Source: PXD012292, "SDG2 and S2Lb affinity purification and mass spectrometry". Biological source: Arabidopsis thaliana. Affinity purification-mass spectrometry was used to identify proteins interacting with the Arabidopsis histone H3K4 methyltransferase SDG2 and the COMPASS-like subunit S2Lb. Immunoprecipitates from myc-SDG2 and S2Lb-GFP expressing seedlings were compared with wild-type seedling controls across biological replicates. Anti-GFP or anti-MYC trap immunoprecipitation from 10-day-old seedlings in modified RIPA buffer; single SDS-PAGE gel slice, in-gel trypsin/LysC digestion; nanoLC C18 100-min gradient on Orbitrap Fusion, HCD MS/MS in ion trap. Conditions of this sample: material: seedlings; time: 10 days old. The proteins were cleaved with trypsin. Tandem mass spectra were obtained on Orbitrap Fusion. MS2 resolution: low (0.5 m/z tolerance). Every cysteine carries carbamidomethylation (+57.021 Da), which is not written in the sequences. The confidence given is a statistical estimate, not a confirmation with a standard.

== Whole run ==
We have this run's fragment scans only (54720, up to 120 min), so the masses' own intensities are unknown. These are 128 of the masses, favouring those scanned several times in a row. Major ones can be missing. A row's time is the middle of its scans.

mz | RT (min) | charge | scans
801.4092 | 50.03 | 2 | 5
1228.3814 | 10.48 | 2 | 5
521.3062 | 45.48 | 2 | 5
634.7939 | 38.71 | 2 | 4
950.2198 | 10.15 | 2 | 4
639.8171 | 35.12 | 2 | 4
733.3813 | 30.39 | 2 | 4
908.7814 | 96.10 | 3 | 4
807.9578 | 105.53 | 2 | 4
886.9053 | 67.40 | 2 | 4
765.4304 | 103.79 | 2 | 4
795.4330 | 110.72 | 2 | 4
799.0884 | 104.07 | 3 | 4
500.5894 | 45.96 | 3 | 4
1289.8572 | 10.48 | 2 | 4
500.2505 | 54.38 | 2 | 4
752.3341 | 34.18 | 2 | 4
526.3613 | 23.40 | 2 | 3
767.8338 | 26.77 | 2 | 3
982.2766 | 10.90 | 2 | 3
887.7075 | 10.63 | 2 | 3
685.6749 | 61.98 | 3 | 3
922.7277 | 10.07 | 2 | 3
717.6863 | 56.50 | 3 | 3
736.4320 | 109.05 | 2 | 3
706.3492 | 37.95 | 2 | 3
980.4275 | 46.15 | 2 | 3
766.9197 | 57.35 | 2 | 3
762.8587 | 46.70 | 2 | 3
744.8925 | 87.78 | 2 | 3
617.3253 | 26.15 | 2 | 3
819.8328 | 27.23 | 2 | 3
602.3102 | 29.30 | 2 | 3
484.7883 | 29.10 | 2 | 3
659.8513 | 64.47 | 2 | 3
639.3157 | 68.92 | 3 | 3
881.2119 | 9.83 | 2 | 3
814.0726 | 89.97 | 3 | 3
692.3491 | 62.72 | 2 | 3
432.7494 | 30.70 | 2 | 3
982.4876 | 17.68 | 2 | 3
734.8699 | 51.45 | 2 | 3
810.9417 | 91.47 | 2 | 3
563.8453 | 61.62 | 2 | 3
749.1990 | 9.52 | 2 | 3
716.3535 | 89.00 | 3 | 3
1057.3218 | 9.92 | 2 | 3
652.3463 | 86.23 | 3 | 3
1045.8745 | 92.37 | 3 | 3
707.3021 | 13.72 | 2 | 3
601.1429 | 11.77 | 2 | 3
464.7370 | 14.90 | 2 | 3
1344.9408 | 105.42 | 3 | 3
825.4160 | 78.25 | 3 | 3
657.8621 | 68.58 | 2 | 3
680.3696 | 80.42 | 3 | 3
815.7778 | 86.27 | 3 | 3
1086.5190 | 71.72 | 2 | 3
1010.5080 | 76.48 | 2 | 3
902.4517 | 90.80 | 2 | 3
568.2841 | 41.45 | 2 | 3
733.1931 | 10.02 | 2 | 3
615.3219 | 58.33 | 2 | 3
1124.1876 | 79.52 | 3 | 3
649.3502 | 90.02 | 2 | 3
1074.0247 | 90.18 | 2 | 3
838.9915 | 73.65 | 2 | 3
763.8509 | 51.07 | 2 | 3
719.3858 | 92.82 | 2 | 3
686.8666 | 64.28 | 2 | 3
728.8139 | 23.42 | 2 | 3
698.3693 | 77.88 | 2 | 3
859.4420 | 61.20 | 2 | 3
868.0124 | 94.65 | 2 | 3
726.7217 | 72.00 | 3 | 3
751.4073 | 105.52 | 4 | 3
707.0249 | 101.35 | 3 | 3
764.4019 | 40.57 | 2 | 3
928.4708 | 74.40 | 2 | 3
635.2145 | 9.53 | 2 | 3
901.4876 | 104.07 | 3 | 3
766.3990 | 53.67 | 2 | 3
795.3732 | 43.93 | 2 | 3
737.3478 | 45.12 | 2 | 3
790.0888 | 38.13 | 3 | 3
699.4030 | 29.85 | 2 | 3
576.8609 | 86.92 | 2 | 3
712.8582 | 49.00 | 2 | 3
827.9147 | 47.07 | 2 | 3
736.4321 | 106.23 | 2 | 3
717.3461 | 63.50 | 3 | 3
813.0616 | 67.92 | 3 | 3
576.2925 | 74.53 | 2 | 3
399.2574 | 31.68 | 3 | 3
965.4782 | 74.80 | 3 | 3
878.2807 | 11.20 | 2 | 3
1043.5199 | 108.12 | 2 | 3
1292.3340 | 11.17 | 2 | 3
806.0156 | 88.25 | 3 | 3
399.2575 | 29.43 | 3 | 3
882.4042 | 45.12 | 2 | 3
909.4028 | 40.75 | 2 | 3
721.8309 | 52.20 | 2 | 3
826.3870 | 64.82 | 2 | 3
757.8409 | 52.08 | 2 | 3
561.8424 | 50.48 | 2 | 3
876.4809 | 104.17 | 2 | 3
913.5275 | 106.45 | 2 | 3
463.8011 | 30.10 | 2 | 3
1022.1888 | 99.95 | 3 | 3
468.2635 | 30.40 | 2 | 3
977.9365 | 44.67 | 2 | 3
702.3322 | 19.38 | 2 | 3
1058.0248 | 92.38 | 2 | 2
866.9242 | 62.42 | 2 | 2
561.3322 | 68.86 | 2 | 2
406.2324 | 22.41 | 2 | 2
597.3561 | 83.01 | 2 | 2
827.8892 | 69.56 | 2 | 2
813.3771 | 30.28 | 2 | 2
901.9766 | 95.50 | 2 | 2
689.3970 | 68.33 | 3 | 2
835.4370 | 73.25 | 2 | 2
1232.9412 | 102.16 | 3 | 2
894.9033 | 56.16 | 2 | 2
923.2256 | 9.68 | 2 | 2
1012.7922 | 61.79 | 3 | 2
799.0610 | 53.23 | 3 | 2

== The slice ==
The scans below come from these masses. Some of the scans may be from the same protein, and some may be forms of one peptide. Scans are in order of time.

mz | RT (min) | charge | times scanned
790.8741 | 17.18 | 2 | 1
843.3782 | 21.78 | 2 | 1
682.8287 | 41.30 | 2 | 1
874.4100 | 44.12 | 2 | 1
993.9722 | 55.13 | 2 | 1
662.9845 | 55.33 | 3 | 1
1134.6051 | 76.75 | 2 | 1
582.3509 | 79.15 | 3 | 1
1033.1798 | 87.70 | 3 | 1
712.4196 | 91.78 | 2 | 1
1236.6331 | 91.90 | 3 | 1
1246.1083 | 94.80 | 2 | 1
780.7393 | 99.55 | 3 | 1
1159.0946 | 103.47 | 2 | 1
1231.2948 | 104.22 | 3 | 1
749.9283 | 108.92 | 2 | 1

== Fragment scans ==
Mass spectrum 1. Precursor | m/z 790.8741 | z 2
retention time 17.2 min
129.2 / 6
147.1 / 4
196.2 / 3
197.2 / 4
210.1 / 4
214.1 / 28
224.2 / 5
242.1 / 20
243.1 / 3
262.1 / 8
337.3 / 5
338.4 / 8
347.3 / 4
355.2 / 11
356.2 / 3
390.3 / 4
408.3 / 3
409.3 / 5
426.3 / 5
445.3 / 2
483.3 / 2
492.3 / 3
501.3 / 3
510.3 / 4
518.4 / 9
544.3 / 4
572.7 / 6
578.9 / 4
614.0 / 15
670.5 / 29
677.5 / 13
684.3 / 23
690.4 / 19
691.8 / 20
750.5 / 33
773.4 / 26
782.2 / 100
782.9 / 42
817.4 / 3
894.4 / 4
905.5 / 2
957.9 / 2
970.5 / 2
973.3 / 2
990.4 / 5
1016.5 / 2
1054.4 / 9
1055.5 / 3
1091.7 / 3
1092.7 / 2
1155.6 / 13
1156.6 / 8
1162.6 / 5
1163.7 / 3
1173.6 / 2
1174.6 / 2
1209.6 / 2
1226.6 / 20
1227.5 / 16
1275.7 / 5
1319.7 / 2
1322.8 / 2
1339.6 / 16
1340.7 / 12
Shortlist:
- QIIATCM(+15.99)NDQKDK - 99%
From: Elongation factor 2 (LOS1, Q9ASR1)
Assignments: 129.2: y1-H2O | 147.1: y1 | 214.1: a2 | 224.2: b2-H2O | 242.1: b2 | 262.1: y2 | 337.3: b3-H2O | 338.4: b3-NH3 | 355.2: b3 | 356.2: b3+i | 390.3: y3 | 408.3: b4-H2O | 409.3: b4-NH3 | 426.3: b4 | 501.3: y4-NH3 | 510.3: b5-NH3 | 518.4: y4 | 614.0: y10^2 | 670.5: y11^2 | 782.2: prec-H2O^2 | 817.4: b7-NH3 | 894.4: y7 | 1054.4: y8 | 1055.5: y8+i | 1155.6: y9 | 1156.6: y9+i | 1173.6: b10-H2O | 1209.6: y10-NH3 | 1226.6: y10 | 1227.5: y10+i | 1319.7: b11 | 1339.6: y11 | 1340.7: y11+i

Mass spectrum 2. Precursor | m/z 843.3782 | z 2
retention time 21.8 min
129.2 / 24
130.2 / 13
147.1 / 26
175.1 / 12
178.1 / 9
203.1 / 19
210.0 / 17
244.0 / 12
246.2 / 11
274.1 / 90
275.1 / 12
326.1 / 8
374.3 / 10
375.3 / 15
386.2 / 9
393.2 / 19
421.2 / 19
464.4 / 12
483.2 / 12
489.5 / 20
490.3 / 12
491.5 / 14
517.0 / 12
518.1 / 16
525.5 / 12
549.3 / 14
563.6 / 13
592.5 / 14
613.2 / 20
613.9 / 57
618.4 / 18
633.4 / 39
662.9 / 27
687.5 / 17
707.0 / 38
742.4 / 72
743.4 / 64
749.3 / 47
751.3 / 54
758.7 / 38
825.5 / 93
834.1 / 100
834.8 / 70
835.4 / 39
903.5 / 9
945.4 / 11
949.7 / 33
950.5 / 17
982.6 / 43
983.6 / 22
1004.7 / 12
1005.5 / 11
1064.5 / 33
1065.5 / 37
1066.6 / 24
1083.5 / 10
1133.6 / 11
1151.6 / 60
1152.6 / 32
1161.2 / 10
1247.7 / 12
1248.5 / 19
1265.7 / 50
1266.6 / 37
Shortlist:
- SDAFNSDTTEEDKVK - 99%
From: 5'-3' exoribonuclease 3 (XRN3, Q9FQ03)
Assignments: 129.2: y1-H2O | 147.1: y1 | 175.1: a2 | 203.1: b2 | 246.2: y2 or a3 | 274.1: b3 | 374.3: y3 | 393.2: a4 | 421.2: b4 | 489.5: y4 | 518.1: b5-NH3 | 618.4: y5 | 633.4: y11^2 | 707.0: y12^2 | 742.4: y13^2 | 834.1: prec-H2O^2 | 949.7: y8 | 950.5: y8+i | 1064.5: y9 | 1133.6: y10-H2O | 1151.6: y10 | 1152.6: y10+i | 1247.7: y11-H2O | 1265.7: y11 | 1266.6: y11+i

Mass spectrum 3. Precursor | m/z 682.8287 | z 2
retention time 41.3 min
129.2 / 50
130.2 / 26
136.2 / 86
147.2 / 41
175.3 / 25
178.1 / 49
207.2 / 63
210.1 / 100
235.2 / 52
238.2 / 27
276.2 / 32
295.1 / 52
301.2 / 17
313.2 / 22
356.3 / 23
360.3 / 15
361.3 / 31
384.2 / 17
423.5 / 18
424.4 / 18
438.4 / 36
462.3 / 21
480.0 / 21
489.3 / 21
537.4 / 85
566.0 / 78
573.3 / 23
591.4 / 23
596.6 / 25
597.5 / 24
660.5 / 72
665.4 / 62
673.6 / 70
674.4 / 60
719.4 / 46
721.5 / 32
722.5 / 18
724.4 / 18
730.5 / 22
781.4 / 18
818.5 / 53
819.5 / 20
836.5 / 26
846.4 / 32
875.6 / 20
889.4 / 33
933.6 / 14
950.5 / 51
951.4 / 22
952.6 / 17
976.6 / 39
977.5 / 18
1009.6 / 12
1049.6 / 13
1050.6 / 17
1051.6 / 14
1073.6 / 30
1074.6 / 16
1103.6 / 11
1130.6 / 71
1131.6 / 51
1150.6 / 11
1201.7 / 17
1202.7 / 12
Shortlist:
- YAGPSAVQEWEK - 99%
From: FAD/NAD(P)-binding oxidoreductase family protein (At1g57770, Q9FVR9)
Assignments: 129.2: y1-H2O | 147.2: y1 | 207.2: a2 | 235.2: b2 | 276.2: y2 | 361.3: a4 | 462.3: y3 | 537.4: y9^2 | 566.0: y10^2 | 573.3: y4-H2O | 591.4: y4 | 673.6: prec-H2O^2 | 719.4: y5 | 818.5: y6 | 819.5: y6+i | 889.4: y7 | 976.6: y8 | 977.5: y8+i | 1073.6: y9 | 1074.6: y9+i | 1130.6: y10 | 1131.6: y10+i | 1201.7: y11 | 1202.7: y11+i

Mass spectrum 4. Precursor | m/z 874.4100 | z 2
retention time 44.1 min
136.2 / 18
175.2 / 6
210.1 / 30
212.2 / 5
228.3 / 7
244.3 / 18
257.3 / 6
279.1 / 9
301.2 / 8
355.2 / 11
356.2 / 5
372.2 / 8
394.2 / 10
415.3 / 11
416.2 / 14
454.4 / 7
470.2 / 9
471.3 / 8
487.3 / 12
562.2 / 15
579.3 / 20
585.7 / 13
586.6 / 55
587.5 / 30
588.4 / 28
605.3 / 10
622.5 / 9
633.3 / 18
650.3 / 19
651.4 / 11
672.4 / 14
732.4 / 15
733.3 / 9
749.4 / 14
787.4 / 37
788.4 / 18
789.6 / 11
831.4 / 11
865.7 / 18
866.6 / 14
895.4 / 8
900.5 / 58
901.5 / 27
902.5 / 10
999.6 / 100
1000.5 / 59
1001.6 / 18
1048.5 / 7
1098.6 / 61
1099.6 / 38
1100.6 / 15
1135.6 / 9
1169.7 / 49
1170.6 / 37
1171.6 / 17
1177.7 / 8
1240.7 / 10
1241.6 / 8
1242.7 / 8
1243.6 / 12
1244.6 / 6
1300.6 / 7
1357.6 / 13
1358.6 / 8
Shortlist:
- YDDNAAVVIDQEGNPK - 99%
From: Large ribosomal subunit protein uL14c (rpl14, P56792)
Assignments: 244.3: y2 | 279.1: b2 | 394.2: b3 | 415.3: y4 | 562.2: b5-NH3 | 579.3: b5 | 633.3: b6-NH3 | 650.3: b6 | 651.4: b6+i | 672.4: y6 | 732.4: b7-NH3 | 733.3: b7-NH3+i | 749.4: b7 | 787.4: y7 | 788.4: y7+i | 831.4: b8-NH3 | 865.7: prec-H2O^2 | 900.5: y8 | 901.5: y8+i | 999.6: y9 | 1000.5: y9+i | 1048.5: a10 | 1098.6: y10 | 1099.6: y10+i | 1169.7: y11 | 1170.6: y11+i | 1240.7: y12 | 1241.6: y12+i

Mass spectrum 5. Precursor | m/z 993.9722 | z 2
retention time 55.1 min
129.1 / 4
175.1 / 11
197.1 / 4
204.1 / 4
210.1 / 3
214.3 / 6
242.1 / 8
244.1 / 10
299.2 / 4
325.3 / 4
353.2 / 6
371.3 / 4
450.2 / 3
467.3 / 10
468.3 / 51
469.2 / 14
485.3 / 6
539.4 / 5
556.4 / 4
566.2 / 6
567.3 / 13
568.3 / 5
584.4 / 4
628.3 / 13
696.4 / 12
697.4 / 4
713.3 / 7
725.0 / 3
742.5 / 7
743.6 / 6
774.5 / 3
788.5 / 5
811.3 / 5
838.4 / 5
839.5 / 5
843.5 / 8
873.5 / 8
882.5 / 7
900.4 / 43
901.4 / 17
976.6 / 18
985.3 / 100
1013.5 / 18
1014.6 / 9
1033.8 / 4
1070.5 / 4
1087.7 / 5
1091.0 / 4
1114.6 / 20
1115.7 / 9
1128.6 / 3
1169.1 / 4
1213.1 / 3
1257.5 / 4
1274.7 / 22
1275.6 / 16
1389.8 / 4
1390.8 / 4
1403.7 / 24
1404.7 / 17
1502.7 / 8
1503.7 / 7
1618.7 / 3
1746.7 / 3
Shortlist:
- QLGADVECTLGTNCPPVR - 99%
From: 3-phosphoshikimate 1-carboxyvinyltransferase, chloroplastic (At2g45300, P05466)
Assignments: 175.1: y1 | 214.3: a2 | 242.1: b2 | 299.2: b3 | 371.3: y3 | 450.2: y4-H2O | 467.3: b5-H2O | 468.3: y4 | 469.2: y4+i | 485.3: b5 | 556.4: a6 | 566.2: b6-H2O | 567.3: b6-NH3 | 568.3: b6-NH3+i | 584.4: b6 | 628.3: y5 | 696.4: b7-NH3 | 697.4: b7-NH3+i | 713.3: b7 | 742.5: y6 | 843.5: y7 | 873.5: b8 | 882.5: y8-H2O | 900.4: y8 | 901.4: y8+i | 985.3: prec-H2O^2 | 1013.5: y9 | 1014.6: y9+i | 1070.5: b10-NH3 | 1087.7: b10 | 1114.6: y10 | 1115.7: y10+i | 1257.5: y11-NH3 | 1274.7: y11 | 1275.6: y11+i | 1403.7: y12 | 1404.7: y12+i | 1502.7: y13 | 1503.7: y13+i

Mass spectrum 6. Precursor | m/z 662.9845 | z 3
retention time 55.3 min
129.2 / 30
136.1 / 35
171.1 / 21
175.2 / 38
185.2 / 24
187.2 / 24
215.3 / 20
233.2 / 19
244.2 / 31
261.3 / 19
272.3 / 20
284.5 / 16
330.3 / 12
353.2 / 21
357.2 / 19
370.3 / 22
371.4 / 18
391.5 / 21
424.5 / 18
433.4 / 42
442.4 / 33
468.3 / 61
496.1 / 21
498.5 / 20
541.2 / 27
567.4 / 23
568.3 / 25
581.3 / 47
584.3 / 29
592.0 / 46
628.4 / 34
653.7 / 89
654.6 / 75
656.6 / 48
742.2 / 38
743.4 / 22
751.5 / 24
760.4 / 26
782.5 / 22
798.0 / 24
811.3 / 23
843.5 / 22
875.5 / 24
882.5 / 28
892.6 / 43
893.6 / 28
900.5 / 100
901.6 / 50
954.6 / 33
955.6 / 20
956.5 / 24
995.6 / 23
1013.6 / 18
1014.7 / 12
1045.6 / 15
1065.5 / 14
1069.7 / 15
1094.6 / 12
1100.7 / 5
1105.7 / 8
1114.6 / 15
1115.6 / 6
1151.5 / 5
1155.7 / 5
Same neutral mass as scan 5, in a different charge state and at about the same time. The peaks in common include that scan's b6, y1, y4, y5, y7, y8, y9 and y10.
Shortlist:
- QLGADVECTLGTNCPPVR - 99%
From: 3-phosphoshikimate 1-carboxyvinyltransferase, chloroplastic (At2g45300, P05466)
Assignments: 175.2: y1 | 353.2: b4-NH3 or y3-H2O | 370.3: b4 | 468.3: y4 | 498.5: y9-H2O^2 | 567.4: b6-NH3 | 584.3: b6 | 628.4: y5 | 751.5: b14-H2O^2 | 760.4: b14^2 | 843.5: y7 | 882.5: y8-H2O | 900.5: y8 | 901.6: y8+i | 956.5: b9-H2O | 995.6: y9-H2O | 1013.6: y9 | 1014.7: y9+i | 1114.6: y10 | 1115.6: y10+i

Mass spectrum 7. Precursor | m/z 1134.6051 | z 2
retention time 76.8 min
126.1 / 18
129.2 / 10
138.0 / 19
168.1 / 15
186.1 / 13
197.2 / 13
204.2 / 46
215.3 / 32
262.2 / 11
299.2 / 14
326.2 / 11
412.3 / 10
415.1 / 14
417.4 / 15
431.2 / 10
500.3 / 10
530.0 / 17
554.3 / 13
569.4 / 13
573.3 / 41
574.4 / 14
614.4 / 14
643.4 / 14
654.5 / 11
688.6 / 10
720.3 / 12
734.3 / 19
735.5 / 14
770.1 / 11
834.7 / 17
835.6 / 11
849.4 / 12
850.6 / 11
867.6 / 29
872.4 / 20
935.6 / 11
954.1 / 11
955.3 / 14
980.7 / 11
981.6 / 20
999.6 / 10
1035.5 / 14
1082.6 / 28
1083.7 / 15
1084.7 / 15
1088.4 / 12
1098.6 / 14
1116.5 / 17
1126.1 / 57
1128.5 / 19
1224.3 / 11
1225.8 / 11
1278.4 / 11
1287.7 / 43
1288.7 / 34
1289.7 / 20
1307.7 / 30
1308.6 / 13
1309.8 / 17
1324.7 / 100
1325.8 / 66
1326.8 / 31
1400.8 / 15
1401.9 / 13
Shortlist:
- VAQLLADGVIPNEYGINPQQK picked at isotope +1 - 85%
From: Inositol hexakisphosphate and diphosphoinositol-pentakisphosphate kinase VIP1 (VIP1, F4J8C6) (or a close relative)
Assignments: 129.2: y1-H2O | 299.2: b3 | 412.3: b4 | 500.3: y4 | 614.4: y5 | 849.4: b9-H2O | 867.6: b9 | 980.7: b10 | 1287.7: y11 | 1288.7: y11+i | 1400.8: y12 | 1401.9: y12+i

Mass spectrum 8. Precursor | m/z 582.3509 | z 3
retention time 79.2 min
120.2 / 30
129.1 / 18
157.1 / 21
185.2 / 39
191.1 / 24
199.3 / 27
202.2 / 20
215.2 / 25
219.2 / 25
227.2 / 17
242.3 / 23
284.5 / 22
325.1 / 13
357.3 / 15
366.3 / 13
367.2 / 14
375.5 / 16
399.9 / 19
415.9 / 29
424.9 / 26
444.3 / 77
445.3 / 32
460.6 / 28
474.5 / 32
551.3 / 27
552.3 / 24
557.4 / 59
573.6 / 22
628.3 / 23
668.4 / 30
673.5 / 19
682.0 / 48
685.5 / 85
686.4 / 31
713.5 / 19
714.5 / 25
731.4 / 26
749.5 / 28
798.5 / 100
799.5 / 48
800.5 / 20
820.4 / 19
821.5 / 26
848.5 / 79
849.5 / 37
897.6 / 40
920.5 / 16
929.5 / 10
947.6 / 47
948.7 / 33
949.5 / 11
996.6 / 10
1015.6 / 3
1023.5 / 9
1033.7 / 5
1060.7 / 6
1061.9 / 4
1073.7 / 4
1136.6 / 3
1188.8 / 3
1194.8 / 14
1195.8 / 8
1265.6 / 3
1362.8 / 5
Shortlist:
- FAGKFPTVVLQLPSLK - 99%
From: Leucine-rich repeat extensin-like protein 3 (LRX3, Q9T0K5)
Assignments: 120.2: immonium F | 129.1: y1-H2O | 191.1: a2 | 219.2: b2 | 242.3: y2-H2O | 375.5: b7^2 | 399.9: y7^2 | 415.9: b8-H2O^2 | 424.9: b8^2 | 444.3: y4 | 474.5: b9^2 | 551.3: b5 | 557.4: y5 | 668.4: y6-NH3 | 685.5: y6 | 686.4: y6+i | 731.4: b7-H2O | 749.5: b7 | 798.5: y7 | 848.5: b8 | 849.5: b8+i | 897.6: y8 | 947.6: b9 | 948.7: b9+i | 996.6: y9 | 1060.7: b10 | 1188.8: b11 | 1194.8: y11 | 1195.8: y11+i

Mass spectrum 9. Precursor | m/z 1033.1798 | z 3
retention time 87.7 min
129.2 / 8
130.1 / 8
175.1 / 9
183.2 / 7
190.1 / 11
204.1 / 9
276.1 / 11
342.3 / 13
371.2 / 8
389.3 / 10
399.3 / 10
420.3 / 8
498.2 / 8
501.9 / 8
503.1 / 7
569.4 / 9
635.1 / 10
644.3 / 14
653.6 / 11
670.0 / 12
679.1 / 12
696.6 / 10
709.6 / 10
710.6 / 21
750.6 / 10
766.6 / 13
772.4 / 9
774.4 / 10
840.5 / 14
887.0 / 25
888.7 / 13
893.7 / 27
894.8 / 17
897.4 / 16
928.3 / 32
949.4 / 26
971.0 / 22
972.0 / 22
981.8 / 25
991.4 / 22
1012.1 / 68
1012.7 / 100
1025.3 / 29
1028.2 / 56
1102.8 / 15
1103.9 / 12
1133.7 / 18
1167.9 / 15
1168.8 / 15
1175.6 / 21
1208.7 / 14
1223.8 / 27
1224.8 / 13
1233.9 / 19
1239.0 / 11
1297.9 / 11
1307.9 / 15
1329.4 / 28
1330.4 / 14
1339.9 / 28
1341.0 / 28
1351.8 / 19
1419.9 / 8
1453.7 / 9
Shortlist:
- (+42.01)-M(+15.99)ETPTM(+15.99)KPDTVLILDYGSQYTHLITR - 99%
From: GMP synthase [glutamine-hydrolyzing] (At1g63660, Q9CAD1)
Assignments: 175.1: y1 | 190.1: b1 | 276.1: y2 | 371.2: y3-H2O | 389.3: y3 | 420.3: b3 | 653.6: b11^2 | 670.0: y11^2 | 766.6: b13^2 | 840.5: y14^2 | 893.7: y23^3 or b7 | 897.4: y15^2 | 1175.6: y10 | 1339.9: y23^2 | 1453.7: y12

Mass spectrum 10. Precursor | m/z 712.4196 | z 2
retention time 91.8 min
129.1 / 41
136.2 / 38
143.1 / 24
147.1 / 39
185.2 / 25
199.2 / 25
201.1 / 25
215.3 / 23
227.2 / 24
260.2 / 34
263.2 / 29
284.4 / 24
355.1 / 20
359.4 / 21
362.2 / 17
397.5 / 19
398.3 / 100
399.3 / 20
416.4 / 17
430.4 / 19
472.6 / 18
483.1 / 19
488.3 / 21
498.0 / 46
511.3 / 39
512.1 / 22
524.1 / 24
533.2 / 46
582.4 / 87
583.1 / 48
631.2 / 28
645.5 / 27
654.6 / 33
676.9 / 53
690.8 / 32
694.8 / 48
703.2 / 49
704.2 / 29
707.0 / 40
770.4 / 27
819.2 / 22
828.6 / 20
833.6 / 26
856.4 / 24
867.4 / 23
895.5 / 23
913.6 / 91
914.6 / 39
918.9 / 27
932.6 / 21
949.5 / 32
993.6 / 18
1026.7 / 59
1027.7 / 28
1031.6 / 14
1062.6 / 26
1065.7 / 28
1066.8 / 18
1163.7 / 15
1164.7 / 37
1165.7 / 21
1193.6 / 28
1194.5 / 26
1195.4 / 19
Shortlist:
- (+26.02)-YAHIGDVIVAVIK - 80%
From: Large ribosomal subunit protein uL14c (rpl14, P56792), if the peptide is right
Assignments: 129.1: y1-H2O | 136.2: immonium Y | 147.1: y1 | 260.2: y2 | 359.4: y3 | 398.3: b3 | 399.3: b3+i | 430.4: y4 | 498.0: b9^2 | 511.3: b4 | 582.4: y11^2 | 703.2: prec-H2O^2 | 867.4: a8 | 895.5: b8 or y9-H2O | 913.6: y9 | 914.6: y9+i | 1026.7: y10 | 1027.7: y10+i | 1163.7: y11 | 1164.7: b11 | 1165.7: b11+i

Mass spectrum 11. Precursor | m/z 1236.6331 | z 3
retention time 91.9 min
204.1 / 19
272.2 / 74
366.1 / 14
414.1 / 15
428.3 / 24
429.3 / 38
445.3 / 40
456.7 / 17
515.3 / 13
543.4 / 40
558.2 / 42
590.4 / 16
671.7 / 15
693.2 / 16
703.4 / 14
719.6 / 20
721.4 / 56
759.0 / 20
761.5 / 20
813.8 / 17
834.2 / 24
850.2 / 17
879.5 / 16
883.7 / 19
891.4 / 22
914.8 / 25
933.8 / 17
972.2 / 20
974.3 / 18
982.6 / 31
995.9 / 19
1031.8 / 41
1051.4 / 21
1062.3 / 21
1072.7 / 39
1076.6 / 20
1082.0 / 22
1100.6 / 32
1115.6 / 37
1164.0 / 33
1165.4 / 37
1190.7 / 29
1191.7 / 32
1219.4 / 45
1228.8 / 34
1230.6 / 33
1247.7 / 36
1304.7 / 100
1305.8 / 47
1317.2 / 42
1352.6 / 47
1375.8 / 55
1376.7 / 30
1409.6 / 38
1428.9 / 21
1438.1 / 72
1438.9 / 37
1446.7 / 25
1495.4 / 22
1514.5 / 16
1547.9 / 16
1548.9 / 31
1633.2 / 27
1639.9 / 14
Shortlist:
- SDIELYLGNAGTAM(+15.99)RPLTAAVTAAGGNASYVLDGVPR - 99%
From: 3-phosphoshikimate 1-carboxyvinyltransferase, chloroplastic (At2g45300, P05466)
Assignments: 272.2: y2 | 428.3: y4 | 445.3: b4 | 543.4: y5 | 558.2: b5 | 703.4: b6-H2O | 721.4: b6 | 891.4: b8 | 995.9: b19^2 | 1031.8: b20^2 | 1076.6: y10 or b10 | 1115.6: b11-H2O | 1190.7: y11 | 1247.7: y12 | 1304.7: y13 | 1305.8: y13+i | 1317.2: y27^2 or b27^2 | 1352.6: y28^2 or b28^2 | 1375.8: y14 | 1376.7: y14+i | 1409.6: y29^2 | 1428.9: y15-H2O or y30-H2O^2 | 1438.1: y30^2 | 1446.7: y15 | 1547.9: y16

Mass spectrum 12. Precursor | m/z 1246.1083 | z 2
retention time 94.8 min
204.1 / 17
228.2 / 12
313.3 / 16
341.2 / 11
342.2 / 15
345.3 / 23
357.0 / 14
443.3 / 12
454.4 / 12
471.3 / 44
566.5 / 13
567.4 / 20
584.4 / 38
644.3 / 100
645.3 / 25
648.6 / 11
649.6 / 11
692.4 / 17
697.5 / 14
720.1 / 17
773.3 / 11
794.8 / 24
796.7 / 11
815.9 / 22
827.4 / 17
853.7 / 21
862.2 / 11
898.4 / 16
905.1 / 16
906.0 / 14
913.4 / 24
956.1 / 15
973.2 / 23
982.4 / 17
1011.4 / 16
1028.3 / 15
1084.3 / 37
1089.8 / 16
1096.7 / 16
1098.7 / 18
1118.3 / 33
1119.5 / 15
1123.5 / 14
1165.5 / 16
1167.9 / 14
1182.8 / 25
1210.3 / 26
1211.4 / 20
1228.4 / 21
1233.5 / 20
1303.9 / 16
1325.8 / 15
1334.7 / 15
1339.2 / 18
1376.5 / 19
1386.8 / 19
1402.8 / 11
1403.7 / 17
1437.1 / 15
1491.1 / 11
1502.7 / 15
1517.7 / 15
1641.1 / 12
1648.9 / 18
Shortlist:
- NLNEIIFMNNGLNSCLPSDIGR - 90%
From: Leucine-rich repeat extensin-like protein 3 (LRX3, Q9T0K5)
Assignments: 228.2: b2 | 342.2: b3 | 345.3: y3 | 443.3: a4 or y4-NH3 | 471.3: b4 | 567.4: b5-NH3 | 584.4: b5 | 644.3: y6 | 645.3: y6+i | 697.5: b6 | 1402.8: y13

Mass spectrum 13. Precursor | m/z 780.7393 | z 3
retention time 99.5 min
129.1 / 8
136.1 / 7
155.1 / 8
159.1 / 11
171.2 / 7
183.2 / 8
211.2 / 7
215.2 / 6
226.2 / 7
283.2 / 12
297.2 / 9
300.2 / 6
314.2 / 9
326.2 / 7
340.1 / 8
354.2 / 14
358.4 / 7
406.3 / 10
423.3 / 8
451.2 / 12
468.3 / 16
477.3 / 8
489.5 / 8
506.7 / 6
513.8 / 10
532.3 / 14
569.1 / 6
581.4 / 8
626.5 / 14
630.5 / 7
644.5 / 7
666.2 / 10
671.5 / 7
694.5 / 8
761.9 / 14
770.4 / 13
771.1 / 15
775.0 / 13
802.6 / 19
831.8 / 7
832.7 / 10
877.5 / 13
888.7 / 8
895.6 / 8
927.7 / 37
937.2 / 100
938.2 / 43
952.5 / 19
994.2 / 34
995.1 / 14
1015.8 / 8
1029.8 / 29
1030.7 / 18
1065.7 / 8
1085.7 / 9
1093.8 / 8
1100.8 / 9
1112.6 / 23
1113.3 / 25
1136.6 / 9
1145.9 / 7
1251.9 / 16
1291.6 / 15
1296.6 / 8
Shortlist:
- GPQANPLAQVLDALGESFPCKK - 99%
From: FAD/NAD(P)-binding oxidoreductase family protein (At1g57770, Q9FVR9)
Assignments: 155.1: b2 | 283.2: b3 | 326.2: a4 | 354.2: b4 | 451.2: b5-NH3 | 468.3: b5 | 532.3: y4 | 626.5: y11^2 | 761.9: y21^3 | 775.0: prec-H2O^3 | 877.5: b9 | 888.7: y16^2 | 895.6: y7 | 937.2: y17^2 | 952.5: y8 | 994.2: y18^2 | 1029.8: y19^2 | 1065.7: y9 | 1093.8: y20^2 | 1136.6: y10

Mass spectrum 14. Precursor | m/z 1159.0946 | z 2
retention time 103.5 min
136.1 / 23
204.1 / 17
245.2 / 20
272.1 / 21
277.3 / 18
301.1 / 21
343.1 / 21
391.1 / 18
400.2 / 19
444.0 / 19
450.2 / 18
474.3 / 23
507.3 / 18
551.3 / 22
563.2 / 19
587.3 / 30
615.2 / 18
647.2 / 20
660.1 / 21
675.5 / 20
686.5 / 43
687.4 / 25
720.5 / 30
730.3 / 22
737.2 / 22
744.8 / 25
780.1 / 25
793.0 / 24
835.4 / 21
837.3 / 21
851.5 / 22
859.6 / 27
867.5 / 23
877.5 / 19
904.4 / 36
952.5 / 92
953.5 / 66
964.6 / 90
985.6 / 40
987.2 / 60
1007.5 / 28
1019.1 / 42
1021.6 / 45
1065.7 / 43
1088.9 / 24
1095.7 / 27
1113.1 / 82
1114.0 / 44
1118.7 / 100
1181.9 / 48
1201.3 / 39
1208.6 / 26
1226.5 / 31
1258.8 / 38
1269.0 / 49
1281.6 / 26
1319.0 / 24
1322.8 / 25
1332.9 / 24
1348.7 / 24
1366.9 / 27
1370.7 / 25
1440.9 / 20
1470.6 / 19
Shortlist:
- FELPENFGDSPVSVIVLANNR - 99%
From: Leucine-rich repeat extensin-like protein 3 (LRX3, Q9T0K5)
Assignments: 277.3: b2 | 474.3: y4 | 587.3: y5 | 686.5: y6 | 687.4: y6+i | 730.3: b6 | 851.5: y16^2 | 859.6: b7-H2O | 877.5: b7 | 964.6: y18^2 | 985.6: y9 | 1118.7: b10-H2O | 1181.9: y11 | 1269.0: y12 | 1332.9: b12 | 1366.9: y13-NH3 | 1440.9: y14

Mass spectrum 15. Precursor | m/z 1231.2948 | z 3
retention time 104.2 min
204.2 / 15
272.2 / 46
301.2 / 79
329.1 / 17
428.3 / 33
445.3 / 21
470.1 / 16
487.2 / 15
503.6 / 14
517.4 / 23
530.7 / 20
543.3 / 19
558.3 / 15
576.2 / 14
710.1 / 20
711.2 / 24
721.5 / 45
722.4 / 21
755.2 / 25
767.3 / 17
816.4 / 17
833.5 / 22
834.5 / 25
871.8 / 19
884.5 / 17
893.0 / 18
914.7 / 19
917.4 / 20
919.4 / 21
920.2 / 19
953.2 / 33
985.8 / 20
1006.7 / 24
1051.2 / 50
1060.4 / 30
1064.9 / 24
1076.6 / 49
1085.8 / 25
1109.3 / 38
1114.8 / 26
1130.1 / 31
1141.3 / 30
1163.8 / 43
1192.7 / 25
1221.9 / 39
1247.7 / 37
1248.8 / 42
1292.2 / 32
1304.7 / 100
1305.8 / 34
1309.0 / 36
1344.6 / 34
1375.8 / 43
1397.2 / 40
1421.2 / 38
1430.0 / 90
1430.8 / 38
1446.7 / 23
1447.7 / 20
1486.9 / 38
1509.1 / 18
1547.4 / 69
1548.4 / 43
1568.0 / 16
Relative to scan 11, the neutral mass is about 16.01 Da lighter. Shared peaks include scan 11's b6, y2, y4, y5, y12, y13, y14 and y15. Shifted by that mass, divided by the ion's charge: scan 11's y30^2 to 1430.0.
Shortlist:
- SDIELYLGNAGTAMRPLTAAVTAAGGNASYVLDGVPR - 99%
From: 3-phosphoshikimate 1-carboxyvinyltransferase, chloroplastic (At2g45300, P05466)
Assignments: 272.2: y2 | 428.3: y4 | 445.3: b4 | 503.6: y9^2 or b9^2 | 543.3: y5 | 558.3: b5 | 721.5: b6 | 722.4: b6+i | 816.4: b7-H2O | 834.5: b7 | 1076.6: y10 or b10 | 1114.8: b22-H2O^2 | 1247.7: y12 | 1304.7: y13 | 1305.8: y13+i | 1309.0: y27^2 or b27^2 | 1344.6: y28^2 or b28^2 | 1375.8: y14 | 1430.0: y30^2 | 1446.7: y15 | 1447.7: y15+i | 1568.0: y32^2

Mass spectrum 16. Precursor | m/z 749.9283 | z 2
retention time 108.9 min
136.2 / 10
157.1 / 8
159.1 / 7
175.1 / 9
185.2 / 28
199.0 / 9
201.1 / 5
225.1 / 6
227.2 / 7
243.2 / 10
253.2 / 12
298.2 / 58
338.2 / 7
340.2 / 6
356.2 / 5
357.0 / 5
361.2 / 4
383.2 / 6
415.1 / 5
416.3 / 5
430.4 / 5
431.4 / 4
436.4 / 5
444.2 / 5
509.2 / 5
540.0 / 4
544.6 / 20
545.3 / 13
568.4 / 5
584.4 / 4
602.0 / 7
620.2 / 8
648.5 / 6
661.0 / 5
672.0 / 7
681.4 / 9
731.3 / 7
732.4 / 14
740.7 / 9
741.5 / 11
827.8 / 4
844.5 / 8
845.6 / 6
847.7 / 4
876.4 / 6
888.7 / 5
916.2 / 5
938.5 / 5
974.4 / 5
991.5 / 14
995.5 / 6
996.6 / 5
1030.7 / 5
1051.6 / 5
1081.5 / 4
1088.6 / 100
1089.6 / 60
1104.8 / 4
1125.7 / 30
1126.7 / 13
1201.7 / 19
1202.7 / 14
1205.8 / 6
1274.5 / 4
Shortlist:
- IAILPFYLYVMR - 99%
From: Probable serine/threonine-protein phosphatase 2A regulatory subunit B'' subunit TON2 (TON2, Q9FEE2)
Assignments: 136.2: immonium Y | 157.1: a2 or y1-H2O | 175.1: y1 | 185.2: b2 | 298.2: b3 | 544.6: y8^2 | 568.4: y4 | 681.4: y5 | 740.7: prec-H2O^2 | 844.5: y6 | 974.4: y7-NH3 | 991.5: y7 | 1088.6: y8 | 1089.6: y8+i | 1201.7: y9 | 1202.7: y9+i

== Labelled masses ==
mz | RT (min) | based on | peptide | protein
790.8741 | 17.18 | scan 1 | QIIATCM(+15.99)NDQKDK | LOS1
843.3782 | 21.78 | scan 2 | SDAFNSDTTEEDKVK | XRN3
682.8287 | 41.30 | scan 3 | YAGPSAVQEWEK | FAD/NAD(P)-binding oxidoreductase family protein (Q9FVR9)
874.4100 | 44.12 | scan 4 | YDDNAAVVIDQEGNPK | rpl14
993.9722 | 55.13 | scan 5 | QLGADVECTLGTNCPPVR | At2g45300
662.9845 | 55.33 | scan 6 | QLGADVECTLGTNCPPVR | At2g45300
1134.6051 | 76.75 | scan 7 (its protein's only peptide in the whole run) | VAQLLADGVIPNEYGINPQQK picked at isotope +1 | VIP1 (or a close relative) (rests on one peptide)
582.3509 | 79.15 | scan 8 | FAGKFPTVVLQLPSLK | LRX3
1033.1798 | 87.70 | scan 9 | (+42.01)-M(+15.99)ETPTM(+15.99)KPDTVLILDYGSQYTHLITR | GMP synthase [glutamine-hydrolyzing] (Q9CAD1)
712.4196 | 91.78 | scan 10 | (+26.02)-YAHIGDVIVAVIK (uncertain) | rpl14, if the peptide is right
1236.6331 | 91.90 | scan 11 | SDIELYLGNAGTAM(+15.99)RPLTAAVTAAGGNASYVLDGVPR | At2g45300
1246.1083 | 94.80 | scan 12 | NLNEIIFMNNGLNSCLPSDIGR | LRX3
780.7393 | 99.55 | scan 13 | GPQANPLAQVLDALGESFPCKK | FAD/NAD(P)-binding oxidoreductase family protein (Q9FVR9)
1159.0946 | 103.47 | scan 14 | FELPENFGDSPVSVIVLANNR | LRX3
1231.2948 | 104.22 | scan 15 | SDIELYLGNAGTAMRPLTAAVTAAGGNASYVLDGVPR | At2g45300
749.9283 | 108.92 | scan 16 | IAILPFYLYVMR | TON2

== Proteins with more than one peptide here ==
- Scans 3 and 13: 2 peptides of FAD/NAD(P)-binding oxidoreductase family protein (At1g57770, Q9FVR9). These scans cover residues 115-136 and 165-176 of its 574 residues.
- Scans 5, 6, 11 and 15: 2 peptides of 3-phosphoshikimate 1-carboxyvinyltransferase, chloroplastic (At2g45300, P05466). These scans cover residues 167-203 and 218-235 of its 520 residues.
- Scans 8, 12 and 14: 3 peptides of Leucine-rich repeat extensin-like protein 3 (LRX3, Q9T0K5). These scans cover residues 174-189, 223-243 and 257-278 of its 760 residues.